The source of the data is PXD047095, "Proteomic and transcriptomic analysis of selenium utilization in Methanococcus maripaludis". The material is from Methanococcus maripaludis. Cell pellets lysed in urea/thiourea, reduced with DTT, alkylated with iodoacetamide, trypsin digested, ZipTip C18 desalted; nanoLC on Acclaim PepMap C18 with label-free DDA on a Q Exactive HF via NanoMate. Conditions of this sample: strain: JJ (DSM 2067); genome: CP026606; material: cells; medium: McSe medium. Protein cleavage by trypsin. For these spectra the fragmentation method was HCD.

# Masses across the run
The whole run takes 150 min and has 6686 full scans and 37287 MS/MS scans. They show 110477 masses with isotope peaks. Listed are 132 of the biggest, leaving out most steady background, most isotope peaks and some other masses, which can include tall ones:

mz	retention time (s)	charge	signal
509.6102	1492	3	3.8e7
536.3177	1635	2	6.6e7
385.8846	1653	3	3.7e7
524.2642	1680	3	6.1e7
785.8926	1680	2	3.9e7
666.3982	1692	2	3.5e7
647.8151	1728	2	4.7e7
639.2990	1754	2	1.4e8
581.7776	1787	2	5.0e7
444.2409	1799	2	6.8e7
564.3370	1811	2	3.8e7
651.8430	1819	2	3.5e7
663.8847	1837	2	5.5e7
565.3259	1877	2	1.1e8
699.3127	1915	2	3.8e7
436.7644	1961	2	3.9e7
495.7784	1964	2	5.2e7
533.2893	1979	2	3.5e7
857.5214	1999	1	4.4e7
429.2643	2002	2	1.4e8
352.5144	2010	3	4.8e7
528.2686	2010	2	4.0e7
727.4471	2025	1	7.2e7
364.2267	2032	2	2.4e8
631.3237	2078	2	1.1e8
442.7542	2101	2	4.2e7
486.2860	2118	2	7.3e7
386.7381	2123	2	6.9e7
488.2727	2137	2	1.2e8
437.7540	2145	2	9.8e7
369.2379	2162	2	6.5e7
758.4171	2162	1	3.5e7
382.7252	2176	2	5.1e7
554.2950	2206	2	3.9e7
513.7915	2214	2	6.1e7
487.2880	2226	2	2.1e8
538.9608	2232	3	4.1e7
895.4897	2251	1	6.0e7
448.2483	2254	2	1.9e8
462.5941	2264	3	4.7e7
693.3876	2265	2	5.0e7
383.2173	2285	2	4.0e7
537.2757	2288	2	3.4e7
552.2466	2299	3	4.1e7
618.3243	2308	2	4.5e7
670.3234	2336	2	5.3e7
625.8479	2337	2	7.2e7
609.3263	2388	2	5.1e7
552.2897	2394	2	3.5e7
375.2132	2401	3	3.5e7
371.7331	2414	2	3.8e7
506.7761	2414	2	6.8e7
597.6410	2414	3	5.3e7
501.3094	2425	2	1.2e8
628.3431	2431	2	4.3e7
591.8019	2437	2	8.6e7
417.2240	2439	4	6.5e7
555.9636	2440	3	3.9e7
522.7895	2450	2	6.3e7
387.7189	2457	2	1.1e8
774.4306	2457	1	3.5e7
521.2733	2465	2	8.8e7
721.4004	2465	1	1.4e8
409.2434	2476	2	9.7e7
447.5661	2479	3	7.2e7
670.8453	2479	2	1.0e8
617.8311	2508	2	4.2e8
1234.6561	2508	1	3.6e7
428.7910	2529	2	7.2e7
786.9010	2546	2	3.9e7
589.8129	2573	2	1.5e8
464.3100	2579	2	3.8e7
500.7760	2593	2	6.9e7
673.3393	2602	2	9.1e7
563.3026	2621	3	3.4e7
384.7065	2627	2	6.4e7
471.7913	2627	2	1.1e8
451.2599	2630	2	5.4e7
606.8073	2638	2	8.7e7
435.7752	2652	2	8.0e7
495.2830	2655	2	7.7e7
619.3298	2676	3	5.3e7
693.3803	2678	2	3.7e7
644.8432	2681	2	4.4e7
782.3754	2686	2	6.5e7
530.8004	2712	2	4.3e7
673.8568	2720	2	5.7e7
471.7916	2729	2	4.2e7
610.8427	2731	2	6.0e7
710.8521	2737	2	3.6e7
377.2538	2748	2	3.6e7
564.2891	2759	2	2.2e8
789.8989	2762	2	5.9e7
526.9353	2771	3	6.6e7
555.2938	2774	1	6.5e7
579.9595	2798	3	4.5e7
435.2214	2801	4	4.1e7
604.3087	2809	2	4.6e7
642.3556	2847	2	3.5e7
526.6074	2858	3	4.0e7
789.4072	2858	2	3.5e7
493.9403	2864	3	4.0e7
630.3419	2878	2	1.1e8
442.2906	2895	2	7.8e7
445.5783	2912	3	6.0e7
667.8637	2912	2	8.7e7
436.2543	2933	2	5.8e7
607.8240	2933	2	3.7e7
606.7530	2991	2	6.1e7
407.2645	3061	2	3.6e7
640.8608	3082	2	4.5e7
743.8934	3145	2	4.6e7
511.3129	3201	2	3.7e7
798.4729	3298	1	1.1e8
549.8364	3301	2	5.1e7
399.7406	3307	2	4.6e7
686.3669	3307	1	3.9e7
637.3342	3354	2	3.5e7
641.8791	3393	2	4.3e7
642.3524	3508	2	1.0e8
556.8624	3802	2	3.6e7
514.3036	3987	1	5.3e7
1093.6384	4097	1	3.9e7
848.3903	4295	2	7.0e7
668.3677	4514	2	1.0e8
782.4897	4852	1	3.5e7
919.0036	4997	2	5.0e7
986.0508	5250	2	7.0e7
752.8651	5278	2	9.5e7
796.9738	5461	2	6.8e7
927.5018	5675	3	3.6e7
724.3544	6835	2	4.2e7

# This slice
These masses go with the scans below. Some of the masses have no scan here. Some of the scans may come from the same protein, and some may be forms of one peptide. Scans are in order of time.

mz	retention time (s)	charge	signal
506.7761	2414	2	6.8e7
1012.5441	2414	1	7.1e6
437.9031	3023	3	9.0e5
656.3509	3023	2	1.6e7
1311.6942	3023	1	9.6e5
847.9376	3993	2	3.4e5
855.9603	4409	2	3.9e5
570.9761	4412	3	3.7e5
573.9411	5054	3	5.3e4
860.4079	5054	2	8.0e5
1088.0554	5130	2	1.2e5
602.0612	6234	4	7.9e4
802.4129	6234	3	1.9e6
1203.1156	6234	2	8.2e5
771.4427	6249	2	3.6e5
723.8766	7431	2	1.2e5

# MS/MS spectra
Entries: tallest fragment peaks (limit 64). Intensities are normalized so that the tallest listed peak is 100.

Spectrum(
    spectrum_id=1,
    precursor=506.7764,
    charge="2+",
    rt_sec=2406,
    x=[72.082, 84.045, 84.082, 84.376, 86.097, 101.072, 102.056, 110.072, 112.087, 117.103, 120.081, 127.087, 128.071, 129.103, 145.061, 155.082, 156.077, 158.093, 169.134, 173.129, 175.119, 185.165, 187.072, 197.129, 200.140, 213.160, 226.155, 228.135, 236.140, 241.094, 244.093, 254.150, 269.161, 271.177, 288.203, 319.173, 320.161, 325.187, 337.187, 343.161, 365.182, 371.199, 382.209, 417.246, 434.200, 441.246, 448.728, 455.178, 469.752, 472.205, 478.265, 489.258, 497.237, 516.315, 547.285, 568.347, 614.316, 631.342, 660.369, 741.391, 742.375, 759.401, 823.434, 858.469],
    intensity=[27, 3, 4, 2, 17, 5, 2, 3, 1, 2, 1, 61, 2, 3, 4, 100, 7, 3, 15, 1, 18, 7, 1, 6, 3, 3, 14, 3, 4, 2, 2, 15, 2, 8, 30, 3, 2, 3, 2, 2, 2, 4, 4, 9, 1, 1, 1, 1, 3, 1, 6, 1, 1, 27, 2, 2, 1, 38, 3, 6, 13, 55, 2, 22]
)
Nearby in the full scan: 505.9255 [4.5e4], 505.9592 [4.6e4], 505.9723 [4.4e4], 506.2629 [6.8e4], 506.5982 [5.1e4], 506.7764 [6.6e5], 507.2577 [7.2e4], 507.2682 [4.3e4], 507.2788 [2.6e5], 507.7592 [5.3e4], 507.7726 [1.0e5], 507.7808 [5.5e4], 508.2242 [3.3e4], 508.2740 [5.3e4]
Peak assignments: y1 at 175.119 | y2 at 288.203 | y3 at 417.246 | y4 at 516.315 | y5 at 631.342 | y6 at 759.401 | y7 at 858.469 | y8 2+ at 478.265 | b2 at 155.082 | b3 at 254.150 | b4 at 382.209 | b5 at 497.237 | y1-NH3 at 158.093 | y2-NH3 at 271.177 | y5-NH3 at 614.316 | y6-H2O at 741.391 | y6-NH3 at 742.375 | y6-H2O 2+ at 371.199 | y8-NH3 2+ at 469.752 | b3-H2O at 236.140 | b4-NH3 at 365.182 | a2 at 127.087 | a3 at 226.155 | PV-CO internal at 169.134 | PV internal at 197.129 | VQ-CO internal at 200.140 | VQ internal at 228.135 | QD internal at 244.093 | PVQ internal at 325.187 | VQD internal at 343.161 | QDVE internal at 472.205 | Imm-V at 72.082 | Imm-E-H2O at 84.045 | Imm-L/I at 86.097 | Imm-Q at 101.072 | Imm-E at 102.056 | Imm-R-NH3 at 112.087
Best candidate: GPVQDVEIR, almost certain
Protein: Acetyl-CoA decarbonylase/synthase complex subunit alpha (cdhA, A0A2L1C7U5)

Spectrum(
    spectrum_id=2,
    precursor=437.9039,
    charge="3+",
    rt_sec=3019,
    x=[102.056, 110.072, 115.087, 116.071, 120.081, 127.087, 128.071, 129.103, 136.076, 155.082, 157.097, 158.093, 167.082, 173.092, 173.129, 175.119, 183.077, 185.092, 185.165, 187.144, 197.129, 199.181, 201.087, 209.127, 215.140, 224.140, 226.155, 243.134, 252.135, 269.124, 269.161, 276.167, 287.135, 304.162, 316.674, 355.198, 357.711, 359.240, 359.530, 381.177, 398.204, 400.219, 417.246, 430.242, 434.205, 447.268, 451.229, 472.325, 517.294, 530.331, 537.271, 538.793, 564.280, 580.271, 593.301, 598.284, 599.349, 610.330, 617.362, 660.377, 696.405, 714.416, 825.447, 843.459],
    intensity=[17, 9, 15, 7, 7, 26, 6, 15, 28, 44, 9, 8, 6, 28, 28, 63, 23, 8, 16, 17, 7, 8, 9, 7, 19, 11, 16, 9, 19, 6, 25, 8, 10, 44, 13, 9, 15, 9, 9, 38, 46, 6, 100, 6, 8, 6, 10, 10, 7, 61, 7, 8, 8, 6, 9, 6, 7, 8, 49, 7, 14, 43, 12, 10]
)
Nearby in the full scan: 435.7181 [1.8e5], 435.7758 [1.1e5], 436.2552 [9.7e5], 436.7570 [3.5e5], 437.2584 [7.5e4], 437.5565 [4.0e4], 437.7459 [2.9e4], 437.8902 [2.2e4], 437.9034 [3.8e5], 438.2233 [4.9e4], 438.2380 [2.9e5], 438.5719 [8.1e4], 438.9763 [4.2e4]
Peak assignments: y1 at 175.119 | y2 at 304.162 | y3 at 417.246 | y3 2+ at 209.127 | y4 at 530.331 | y5 at 617.362 | y6 at 714.416 | y6 2+ at 357.711 | y7 at 843.459 | b2 at 201.087 | b5 at 598.284 | y1-NH3 at 158.093 | y2-NH3 at 287.135 | y3-NH3 at 400.219 | y5-H2O at 599.349 | y6-H2O at 696.405 | y7-H2O at 825.447 | b2-H2O at 183.077 | b4-H2O at 451.229 | b5-H2O at 580.271 | a1 at 102.056 | a2 at 173.092 | PS-CO internal at 157.097 | PS-H2O internal at 167.082 | PS internal at 185.092 | LE-CO internal at 215.140 | LE internal at 243.134 | PK(carb) internal at 269.161 | PK(carb)E internal at 398.204
Best candidate: EAPK(carb)EPSLLER, highly likely
Protein: Acetyl-CoA decarbonylase/synthase complex subunit alpha (cdhA, A0A2L1C7U5)

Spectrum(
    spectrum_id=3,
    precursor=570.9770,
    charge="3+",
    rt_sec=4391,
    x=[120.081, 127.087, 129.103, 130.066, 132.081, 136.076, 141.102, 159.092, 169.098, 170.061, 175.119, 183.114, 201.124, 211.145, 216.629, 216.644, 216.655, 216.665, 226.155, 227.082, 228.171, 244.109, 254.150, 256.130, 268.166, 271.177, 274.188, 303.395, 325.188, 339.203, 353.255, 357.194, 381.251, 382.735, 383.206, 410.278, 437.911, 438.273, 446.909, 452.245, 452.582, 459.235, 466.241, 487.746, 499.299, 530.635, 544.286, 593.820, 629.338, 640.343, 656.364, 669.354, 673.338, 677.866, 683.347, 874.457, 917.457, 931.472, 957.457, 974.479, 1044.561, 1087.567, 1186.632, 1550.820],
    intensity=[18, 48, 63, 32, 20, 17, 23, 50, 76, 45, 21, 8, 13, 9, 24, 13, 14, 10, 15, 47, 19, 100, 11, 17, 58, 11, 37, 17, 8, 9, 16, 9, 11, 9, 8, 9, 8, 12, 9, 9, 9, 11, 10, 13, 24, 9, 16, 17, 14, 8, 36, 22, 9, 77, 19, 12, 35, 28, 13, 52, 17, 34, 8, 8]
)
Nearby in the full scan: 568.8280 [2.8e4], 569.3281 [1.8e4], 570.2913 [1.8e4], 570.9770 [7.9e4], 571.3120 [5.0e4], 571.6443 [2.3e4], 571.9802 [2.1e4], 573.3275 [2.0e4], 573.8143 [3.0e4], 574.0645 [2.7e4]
Peak assignments: y1 at 175.119 | y5 at 683.347 | y7 at 917.457 | y7 2+ at 459.235 | y8 at 974.479 | y8 2+ at 487.746 | y9 at 1087.567 | y9 2+ at 544.286 | y10 at 1186.632 | y10 2+ at 593.820 | y11 2+ at 629.338 | y12 2+ at 677.866 | y12 3+ at 452.245 | b2 at 244.109 | b3 at 357.194 | y8-NH3 at 957.457 | y12-NH3 2+ at 669.354 | GIP internal at 268.166 | GIPA internal at 339.203 | IPAV internal at 381.251 | PAVLG internal at 438.273 | Imm-Y at 136.076 | Imm-W at 159.092 | y12 3+ isotope at 452.582
Best candidate: WGIPAVLGPHSSK(carb)YR, highly likely
Protein: Acetyl-CoA decarbonylase/synthase complex subunit alpha (cdhA, A0A2L1C7U5)

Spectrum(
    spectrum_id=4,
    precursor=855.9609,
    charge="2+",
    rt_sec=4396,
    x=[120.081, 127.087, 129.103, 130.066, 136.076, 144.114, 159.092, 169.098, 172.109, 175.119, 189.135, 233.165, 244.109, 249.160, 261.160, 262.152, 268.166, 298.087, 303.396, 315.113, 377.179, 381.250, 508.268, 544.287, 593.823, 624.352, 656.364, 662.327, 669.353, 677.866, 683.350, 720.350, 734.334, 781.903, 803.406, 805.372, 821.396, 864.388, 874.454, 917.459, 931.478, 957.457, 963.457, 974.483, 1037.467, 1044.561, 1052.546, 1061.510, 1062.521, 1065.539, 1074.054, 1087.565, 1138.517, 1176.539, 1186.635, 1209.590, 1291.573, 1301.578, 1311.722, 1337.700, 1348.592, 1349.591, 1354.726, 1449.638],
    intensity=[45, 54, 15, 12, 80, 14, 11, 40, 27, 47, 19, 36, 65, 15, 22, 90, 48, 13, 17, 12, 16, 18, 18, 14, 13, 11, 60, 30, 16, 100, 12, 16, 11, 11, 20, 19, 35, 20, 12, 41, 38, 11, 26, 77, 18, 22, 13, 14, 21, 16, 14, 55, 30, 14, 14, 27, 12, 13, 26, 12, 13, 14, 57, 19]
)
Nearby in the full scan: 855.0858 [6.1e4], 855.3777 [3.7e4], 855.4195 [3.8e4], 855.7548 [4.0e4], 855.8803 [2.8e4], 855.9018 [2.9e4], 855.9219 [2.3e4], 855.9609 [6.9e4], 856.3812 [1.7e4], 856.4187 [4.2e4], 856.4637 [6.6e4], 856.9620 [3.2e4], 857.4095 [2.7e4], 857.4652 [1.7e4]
The same neutral mass as scan 3, at another charge and at about the same time. Recurring here: scan 3's y5, y7, y8, y9, y9 2+, y10, y10 2+ and y12 2+.
Peak assignments: y1 at 175.119 | y5 at 683.350 | y7 at 917.459 | y8 at 974.483 | y9 at 1087.565 | y9 2+ at 544.287 | y10 at 1186.635 | y10 2+ at 593.823 | y12 at 1354.726 | y12 2+ at 677.866 | b2 at 244.109 | b6 at 624.352 | y8-NH3 at 957.457 | y12-NH3 at 1337.700 | y12-NH3 2+ at 669.353 | GIP internal at 268.166 | IPAV internal at 381.250 | Imm-Y at 136.076 | Imm-W at 159.092
Best candidate: WGIPAVLGPHSSK(carb)YR, more likely than not
Protein: Acetyl-CoA decarbonylase/synthase complex subunit alpha (cdhA, A0A2L1C7U5), if the peptide is right

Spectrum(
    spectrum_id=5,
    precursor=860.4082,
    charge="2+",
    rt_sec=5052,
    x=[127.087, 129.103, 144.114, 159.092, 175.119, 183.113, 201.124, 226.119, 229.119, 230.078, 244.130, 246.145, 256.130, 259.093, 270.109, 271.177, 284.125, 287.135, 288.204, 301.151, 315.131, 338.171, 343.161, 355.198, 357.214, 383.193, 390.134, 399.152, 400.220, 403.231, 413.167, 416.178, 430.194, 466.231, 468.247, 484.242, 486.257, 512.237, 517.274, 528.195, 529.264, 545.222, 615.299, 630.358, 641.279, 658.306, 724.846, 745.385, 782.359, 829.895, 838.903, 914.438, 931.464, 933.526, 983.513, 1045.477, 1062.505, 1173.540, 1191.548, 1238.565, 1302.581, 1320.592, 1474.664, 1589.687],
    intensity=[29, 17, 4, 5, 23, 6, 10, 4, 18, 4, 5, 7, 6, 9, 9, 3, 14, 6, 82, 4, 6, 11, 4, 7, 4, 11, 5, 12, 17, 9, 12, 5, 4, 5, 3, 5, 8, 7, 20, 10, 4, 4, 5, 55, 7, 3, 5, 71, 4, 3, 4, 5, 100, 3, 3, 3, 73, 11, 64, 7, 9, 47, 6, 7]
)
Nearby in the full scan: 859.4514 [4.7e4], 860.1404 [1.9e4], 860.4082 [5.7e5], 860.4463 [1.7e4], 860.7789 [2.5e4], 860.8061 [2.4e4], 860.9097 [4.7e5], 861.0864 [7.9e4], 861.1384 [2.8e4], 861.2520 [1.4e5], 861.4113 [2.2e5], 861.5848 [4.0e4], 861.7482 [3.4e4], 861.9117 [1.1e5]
Peak assignments: y1 at 175.119 | y2 at 288.204 | y3 at 403.231 | y4 at 517.274 | y5 at 630.358 | y6 at 745.385 | y7 at 931.464 | y7 2+ at 466.231 | y8 at 1062.505 | y9 at 1191.548 | y10 at 1320.592 | b2 at 229.119 | b3 at 400.220 | b4 at 529.264 | b5 at 658.306 | y2-NH3 at 271.177 | y7-NH3 at 914.438 | y8-NH3 at 1045.477 | y9-H2O at 1173.540 | y10-H2O at 1302.581 | y11-NH3 at 1474.664 | y12-NH3 at 1589.687 | b3-NH3 at 383.193 | b4-NH3 at 512.237 | b5-NH3 at 641.279 | a2 at 201.124 | ND internal at 230.078 | EE internal at 259.093 | DK(carb) internal at 287.135 | K(carb)E internal at 301.151 | DLN internal at 343.161 | EEM internal at 390.134 | DK(carb)E internal at 416.178 | K(carb)EE internal at 430.194 | DK(carb)EE internal at 545.222 | Imm-W at 159.092
Best candidate: IDK(carb)EEMWDLNDLR, highly likely
Protein: Acetyl-CoA decarbonylase/synthase complex subunit alpha (cdhA, A0A2L1C7U5)

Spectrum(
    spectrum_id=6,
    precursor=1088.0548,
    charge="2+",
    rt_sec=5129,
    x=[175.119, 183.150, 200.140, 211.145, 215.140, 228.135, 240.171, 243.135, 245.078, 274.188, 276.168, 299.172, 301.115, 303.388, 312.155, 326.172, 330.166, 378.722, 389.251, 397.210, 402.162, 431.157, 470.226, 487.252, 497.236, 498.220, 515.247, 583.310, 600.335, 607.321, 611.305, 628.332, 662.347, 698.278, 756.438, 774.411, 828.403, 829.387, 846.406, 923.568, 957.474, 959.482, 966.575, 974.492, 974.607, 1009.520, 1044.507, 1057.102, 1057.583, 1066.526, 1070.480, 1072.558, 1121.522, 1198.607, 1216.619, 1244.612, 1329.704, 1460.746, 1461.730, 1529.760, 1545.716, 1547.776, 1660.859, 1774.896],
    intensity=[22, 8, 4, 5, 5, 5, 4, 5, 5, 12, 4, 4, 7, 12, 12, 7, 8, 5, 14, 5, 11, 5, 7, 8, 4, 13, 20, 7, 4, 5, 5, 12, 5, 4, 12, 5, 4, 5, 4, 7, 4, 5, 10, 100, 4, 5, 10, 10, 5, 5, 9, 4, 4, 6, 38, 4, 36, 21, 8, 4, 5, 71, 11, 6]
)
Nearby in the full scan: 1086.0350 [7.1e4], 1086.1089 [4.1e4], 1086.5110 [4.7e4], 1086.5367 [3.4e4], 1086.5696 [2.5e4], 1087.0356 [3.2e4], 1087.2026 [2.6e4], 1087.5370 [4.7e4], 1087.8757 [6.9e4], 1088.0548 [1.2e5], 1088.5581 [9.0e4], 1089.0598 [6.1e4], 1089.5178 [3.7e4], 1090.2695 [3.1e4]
Peak assignments: y1 at 175.119 | y2 at 276.168 | y3 at 389.251 | y6 at 662.347 | y9 at 974.492 | y11 at 1216.619 | y12 at 1329.704 | y13 at 1460.746 | y14 at 1547.776 | y15 at 1660.859 | y16 at 1774.896 | b2 at 215.140 | b3 at 330.166 | b5 at 515.247 | b6 at 628.332 | b8 at 846.406 | b9 at 959.482 | y4-NH3 at 487.252 | y9-NH3 at 957.474 | y11-H2O at 1198.607 | y14-H2O at 1529.760 | b3-H2O at 312.155 | b5-H2O at 497.236 | b5-NH3 at 498.220 | b6-NH3 at 611.305 | a6 at 600.335 | LP-CO internal at 183.150 | NI-CO internal at 200.140 | LP internal at 211.145 | NI internal at 228.135 | LE internal at 243.135 | ANI internal at 299.172 | DAN internal at 301.115 | TDAN internal at 402.162
Best candidate: ITDANISMLELPTNSADLTR, about even or ITDANISMLEIPTNSADLTR, about even
I/L variants: identical fragment masses.
Protein: Uncharacterized protein (HNP95_000233, A0A7J9PPK5)

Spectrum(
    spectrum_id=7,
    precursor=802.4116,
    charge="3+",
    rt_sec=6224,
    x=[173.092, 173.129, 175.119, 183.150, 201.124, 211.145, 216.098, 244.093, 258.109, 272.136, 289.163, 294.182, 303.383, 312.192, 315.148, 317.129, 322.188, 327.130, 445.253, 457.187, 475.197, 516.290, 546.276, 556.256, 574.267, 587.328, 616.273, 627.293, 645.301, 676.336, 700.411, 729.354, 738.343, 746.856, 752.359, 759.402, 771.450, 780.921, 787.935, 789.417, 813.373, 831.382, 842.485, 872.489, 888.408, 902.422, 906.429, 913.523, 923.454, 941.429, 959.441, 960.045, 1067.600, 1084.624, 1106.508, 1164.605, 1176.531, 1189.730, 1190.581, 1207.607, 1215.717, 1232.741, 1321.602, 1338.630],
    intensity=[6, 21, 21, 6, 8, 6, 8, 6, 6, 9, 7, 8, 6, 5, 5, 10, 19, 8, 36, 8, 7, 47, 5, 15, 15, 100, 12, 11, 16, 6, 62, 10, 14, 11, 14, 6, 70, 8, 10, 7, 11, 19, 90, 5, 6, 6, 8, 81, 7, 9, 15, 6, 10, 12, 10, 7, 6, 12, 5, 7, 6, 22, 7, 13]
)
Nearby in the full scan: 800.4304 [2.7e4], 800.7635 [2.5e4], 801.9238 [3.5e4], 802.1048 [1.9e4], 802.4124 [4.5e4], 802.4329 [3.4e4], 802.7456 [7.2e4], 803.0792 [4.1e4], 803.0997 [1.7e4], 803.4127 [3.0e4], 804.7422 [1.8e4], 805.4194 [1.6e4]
Peak assignments: y1 at 175.119 | y2 at 289.163 | y4 at 445.253 | y5 at 516.290 | y6 at 587.328 | y7 at 700.411 | y8 at 771.450 | y9 at 842.485 | y10 at 913.523 | y11 at 1084.624 | b5 at 475.197 | b6 at 574.267 | b7 at 645.301 | b8 at 831.382 | b9 at 888.408 | b10 at 959.441 | b11 at 1106.508 | b13 at 1321.602 | b14 2+ at 746.856 | y2-NH3 at 272.136 | y11-NH3 at 1067.600 | b5-H2O at 457.187 | b6-H2O at 556.256 | b7-H2O at 627.293 | b8-H2O at 813.373 | b10-H2O at 941.429 | b14-NH3 2+ at 738.343 | SQ internal at 216.098 | AWG internal at 315.148 | C(cam)GV internal at 317.129
Best candidate: VGTC(cam)GVAWGAFSQK(carb)AAAIAAGVNR, highly likely
Protein: Acetyl-CoA decarbonylase/synthase complex subunit alpha (cdhA, A0A2L1C7U5)

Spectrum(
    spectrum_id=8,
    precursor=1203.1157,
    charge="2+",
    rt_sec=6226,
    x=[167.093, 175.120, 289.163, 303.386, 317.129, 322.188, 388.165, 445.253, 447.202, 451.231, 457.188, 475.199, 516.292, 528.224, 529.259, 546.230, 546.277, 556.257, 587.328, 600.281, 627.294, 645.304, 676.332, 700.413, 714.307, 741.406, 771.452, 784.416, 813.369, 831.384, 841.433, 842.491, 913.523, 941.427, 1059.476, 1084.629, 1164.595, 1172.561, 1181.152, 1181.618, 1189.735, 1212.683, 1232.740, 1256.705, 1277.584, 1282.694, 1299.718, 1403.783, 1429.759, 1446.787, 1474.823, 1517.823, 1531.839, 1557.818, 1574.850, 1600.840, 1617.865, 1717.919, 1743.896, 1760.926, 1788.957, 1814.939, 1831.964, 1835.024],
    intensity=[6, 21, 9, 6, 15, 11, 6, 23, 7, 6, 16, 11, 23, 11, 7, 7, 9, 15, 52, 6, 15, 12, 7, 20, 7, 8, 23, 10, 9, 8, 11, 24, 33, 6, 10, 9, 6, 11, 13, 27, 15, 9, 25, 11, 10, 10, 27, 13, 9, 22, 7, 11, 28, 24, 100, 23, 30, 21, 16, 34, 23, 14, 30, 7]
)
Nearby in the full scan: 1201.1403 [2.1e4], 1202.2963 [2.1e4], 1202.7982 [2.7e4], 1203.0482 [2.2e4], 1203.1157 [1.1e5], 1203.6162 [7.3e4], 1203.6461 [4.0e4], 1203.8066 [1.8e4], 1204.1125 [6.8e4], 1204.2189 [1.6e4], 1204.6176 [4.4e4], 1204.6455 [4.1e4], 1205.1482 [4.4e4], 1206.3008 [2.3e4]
The same neutral mass as scan 7, at another charge and at about the same time. Shared peaks include that scan's y4, y5, y6, y7, y8, y9, y10 and y11.
Peak assignments: y1 at 175.120 | y2 at 289.163 | y4 at 445.253 | y5 at 516.292 | y6 at 587.328 | y7 at 700.413 | y8 at 771.452 | y9 at 842.491 | y10 at 913.523 | y11 at 1084.629 | y12 at 1212.683 | y13 at 1299.718 | y14 at 1446.787 | y15 at 1517.823 | y16 at 1574.850 | y17 at 1760.926 | y18 at 1831.964 | b5 at 475.199 | b7 at 645.304 | b8 at 831.384 | y13-NH3 at 1282.694 | y14-NH3 at 1429.759 | y16-NH3 at 1557.818 | y17-NH3 at 1743.896 | y18-NH3 at 1814.939 | b5-H2O at 457.188 | b6-H2O at 556.257 | b7-H2O at 627.294 | b8-H2O at 813.369 | b10-H2O at 941.427 | a5 at 447.202 | C(cam)GV internal at 317.129 | C(cam)GVA internal at 388.165
Best candidate: VGTC(cam)GVAWGAFSQK(carb)AAAIAAGVNR, highly likely
Protein: Acetyl-CoA decarbonylase/synthase complex subunit alpha (cdhA, A0A2L1C7U5)

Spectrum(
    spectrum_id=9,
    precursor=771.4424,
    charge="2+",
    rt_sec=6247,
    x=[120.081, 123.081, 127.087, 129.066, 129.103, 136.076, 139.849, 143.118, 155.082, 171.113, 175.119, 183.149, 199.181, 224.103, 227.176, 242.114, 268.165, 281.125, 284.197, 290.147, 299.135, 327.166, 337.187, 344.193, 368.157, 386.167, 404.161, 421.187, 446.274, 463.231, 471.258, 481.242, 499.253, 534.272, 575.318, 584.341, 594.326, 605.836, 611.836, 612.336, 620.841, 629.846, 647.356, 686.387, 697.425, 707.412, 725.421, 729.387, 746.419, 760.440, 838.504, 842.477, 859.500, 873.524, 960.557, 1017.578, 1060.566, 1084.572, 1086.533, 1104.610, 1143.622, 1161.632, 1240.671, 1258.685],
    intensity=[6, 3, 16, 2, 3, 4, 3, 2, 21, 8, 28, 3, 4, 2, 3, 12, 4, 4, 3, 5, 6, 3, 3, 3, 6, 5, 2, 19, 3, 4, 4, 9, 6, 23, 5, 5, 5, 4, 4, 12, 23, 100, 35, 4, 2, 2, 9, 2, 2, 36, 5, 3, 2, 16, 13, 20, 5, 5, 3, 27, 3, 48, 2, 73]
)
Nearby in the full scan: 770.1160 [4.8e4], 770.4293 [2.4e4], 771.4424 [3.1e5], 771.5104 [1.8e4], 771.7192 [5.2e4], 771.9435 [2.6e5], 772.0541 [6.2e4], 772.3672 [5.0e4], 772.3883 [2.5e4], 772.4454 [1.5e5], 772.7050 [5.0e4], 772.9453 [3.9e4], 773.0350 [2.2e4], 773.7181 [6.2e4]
Peak assignments: y1 at 175.119 | y2 at 290.147 | y3 at 421.187 | y4 at 534.272 | y5 at 647.356 | y6 at 760.440 | y7 at 873.524 | y8 at 960.557 | y9 at 1017.578 | y10 at 1104.610 | y11 at 1161.632 | y12 at 1258.685 | y12 2+ at 629.846 | y13 2+ at 686.387 | b2 at 171.113 | b3 at 284.197 | y3-NH3 at 404.161 | y11-H2O at 1143.622 | y12-H2O at 1240.671 | y12-H2O 2+ at 620.841 | a2 at 143.118 | PG-CO internal at 127.087 | PG internal at 155.082 | LL-CO internal at 199.181 | PGS-H2O internal at 224.103 | LL internal at 227.176 | PGS internal at 242.114 | GIP internal at 268.165 | PGSG internal at 299.135 | PGSGS internal at 386.167 | PGSGSL internal at 499.253
Best candidate: LGIPGSGSLLLIMDR, almost certain
Protein: Uncharacterized protein (HNP95_000233, A0A7J9PPK5)

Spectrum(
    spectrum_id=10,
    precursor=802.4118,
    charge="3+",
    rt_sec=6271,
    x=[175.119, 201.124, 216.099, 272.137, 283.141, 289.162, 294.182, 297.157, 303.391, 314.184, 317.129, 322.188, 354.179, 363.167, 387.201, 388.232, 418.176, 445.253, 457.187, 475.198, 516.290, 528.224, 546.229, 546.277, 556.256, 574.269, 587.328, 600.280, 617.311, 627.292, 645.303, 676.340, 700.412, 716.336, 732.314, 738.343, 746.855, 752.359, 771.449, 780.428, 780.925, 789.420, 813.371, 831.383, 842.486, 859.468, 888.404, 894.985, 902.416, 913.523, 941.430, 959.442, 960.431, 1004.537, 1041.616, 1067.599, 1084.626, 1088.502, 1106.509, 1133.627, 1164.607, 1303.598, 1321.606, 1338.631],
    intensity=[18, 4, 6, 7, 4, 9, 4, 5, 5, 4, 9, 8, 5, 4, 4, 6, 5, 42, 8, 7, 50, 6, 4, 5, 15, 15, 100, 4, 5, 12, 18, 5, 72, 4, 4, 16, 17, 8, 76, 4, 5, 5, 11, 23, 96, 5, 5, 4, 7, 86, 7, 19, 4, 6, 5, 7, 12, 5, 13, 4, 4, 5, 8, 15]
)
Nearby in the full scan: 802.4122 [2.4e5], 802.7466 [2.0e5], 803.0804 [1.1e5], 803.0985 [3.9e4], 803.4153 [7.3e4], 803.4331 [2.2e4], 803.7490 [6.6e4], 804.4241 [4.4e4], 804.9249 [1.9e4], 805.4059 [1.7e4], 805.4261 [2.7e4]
The same precursor as scan 7. Shared peaks include that scan's y4, y5, y6, y7, y8, y9, y10 and y11.
Peak assignments: y1 at 175.119 | y2 at 289.162 | y3 at 388.232 | y4 at 445.253 | y5 at 516.290 | y6 at 587.328 | y7 at 700.412 | y8 at 771.449 | y9 at 842.486 | y10 at 913.523 | y11 at 1084.626 | b4 at 418.176 | b5 at 475.198 | b6 at 574.269 | b7 at 645.303 | b8 at 831.383 | b9 at 888.404 | b10 at 959.442 | b11 at 1106.509 | b13 at 1321.606 | b14 2+ at 746.855 | y2-NH3 at 272.137 | y11-NH3 at 1067.599 | b5-H2O at 457.187 | b6-H2O at 556.256 | b7-H2O at 627.292 | b8-H2O at 813.371 | b10-H2O at 941.430 | b11-H2O at 1088.502 | b13-H2O at 1303.598 | b14-NH3 2+ at 738.343 | a7 at 617.311 | SQ internal at 216.099 | K(carb)AA internal at 314.184 | C(cam)GV internal at 317.129 | FSQ internal at 363.167 | SQK(carb) internal at 387.201
Best candidate: VGTC(cam)GVAWGAFSQK(carb)AAAIAAGVNR, highly likely
Protein: Acetyl-CoA decarbonylase/synthase complex subunit alpha (cdhA, A0A2L1C7U5)

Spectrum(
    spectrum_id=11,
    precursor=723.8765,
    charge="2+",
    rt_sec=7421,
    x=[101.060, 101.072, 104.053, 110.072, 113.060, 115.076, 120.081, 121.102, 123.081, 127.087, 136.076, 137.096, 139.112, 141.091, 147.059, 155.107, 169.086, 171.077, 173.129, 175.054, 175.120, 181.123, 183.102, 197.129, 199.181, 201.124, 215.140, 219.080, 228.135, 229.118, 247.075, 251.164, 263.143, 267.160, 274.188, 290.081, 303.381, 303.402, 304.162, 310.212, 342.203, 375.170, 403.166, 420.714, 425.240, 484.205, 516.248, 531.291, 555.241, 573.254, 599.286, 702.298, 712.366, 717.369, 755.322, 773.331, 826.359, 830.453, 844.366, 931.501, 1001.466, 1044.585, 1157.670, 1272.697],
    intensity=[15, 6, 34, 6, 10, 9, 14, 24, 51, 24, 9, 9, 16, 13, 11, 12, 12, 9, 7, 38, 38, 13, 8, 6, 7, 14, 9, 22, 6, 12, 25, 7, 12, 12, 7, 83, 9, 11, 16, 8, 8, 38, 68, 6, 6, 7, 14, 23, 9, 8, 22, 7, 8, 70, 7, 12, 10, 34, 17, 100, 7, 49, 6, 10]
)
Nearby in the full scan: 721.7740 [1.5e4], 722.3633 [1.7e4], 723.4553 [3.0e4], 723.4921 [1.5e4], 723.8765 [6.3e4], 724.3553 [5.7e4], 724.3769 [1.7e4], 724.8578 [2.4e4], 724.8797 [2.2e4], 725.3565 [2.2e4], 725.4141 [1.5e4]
Peak assignments: y1 at 175.120 | y2 at 304.162 | y4 at 531.291 | y5 at 717.369 | y6 at 830.453 | y7 at 931.501 | y8 at 1044.585 | y9 at 1157.670 | y10 at 1272.697 | b1 at 175.054 | b2 at 290.081 | b3 at 403.166 | b4 at 516.248 | b5-H2O at 599.286 | b6-H2O at 712.366 | a1 at 147.059 | a3 at 375.170 | LT-H2O internal at 197.129 | DL-CO internal at 201.124 | LT internal at 215.140 | NL internal at 228.135 | DL internal at 229.118 | DLL internal at 342.203 | Imm-M at 104.053
Best candidate: (carb)-MDLLTLWNLER, highly likely
Protein: Ornithine carbamoyltransferase (argF, Q6LZS1)

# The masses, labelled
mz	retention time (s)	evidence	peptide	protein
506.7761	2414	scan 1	GPVQDVEIR	cdhA
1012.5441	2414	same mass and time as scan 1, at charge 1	GPVQDVEIR	cdhA
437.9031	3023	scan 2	EAPK(carb)EPSLLER	cdhA
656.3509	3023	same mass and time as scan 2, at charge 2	EAPK(carb)EPSLLER	cdhA
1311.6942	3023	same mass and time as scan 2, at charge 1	EAPK(carb)EPSLLER	cdhA
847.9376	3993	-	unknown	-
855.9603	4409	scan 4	WGIPAVLGPHSSK(carb)YR (uncertain)	cdhA, if the peptide is right
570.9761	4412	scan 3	WGIPAVLGPHSSK(carb)YR	cdhA
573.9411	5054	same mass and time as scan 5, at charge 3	IDK(carb)EEMWDLNDLR	cdhA
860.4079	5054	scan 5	IDK(carb)EEMWDLNDLR	cdhA
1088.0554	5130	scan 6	ITDANISMLELPTNSADLTR (I or L uncertain)	Uncharacterized protein (A0A7J9PPK5)
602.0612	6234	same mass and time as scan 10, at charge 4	VGTC(cam)GVAWGAFSQK(carb)AAAIAAGVNR	cdhA
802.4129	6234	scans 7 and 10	VGTC(cam)GVAWGAFSQK(carb)AAAIAAGVNR	cdhA
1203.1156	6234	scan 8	VGTC(cam)GVAWGAFSQK(carb)AAAIAAGVNR	cdhA
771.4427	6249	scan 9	LGIPGSGSLLLIMDR	Uncharacterized protein (A0A7J9PPK5)
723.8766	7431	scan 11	(carb)-MDLLTLWNLER	argF

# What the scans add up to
- Scans 1, 2, 3, 5, 7, 8 and 10: 5 peptides of Acetyl-CoA decarbonylase/synthase complex subunit alpha (cdhA, A0A2L1C7U5). These scans cover residues 488-496, 617-655, 662-674 and 769-779 of its 780 residues. Scan 4 may belong here too.
- Scans 6 and 9: 2 peptides of Uncharacterized protein (HNP95_000233, A0A7J9PPK5). These scans cover residues 69-88 and 113-127 of its 168 residues.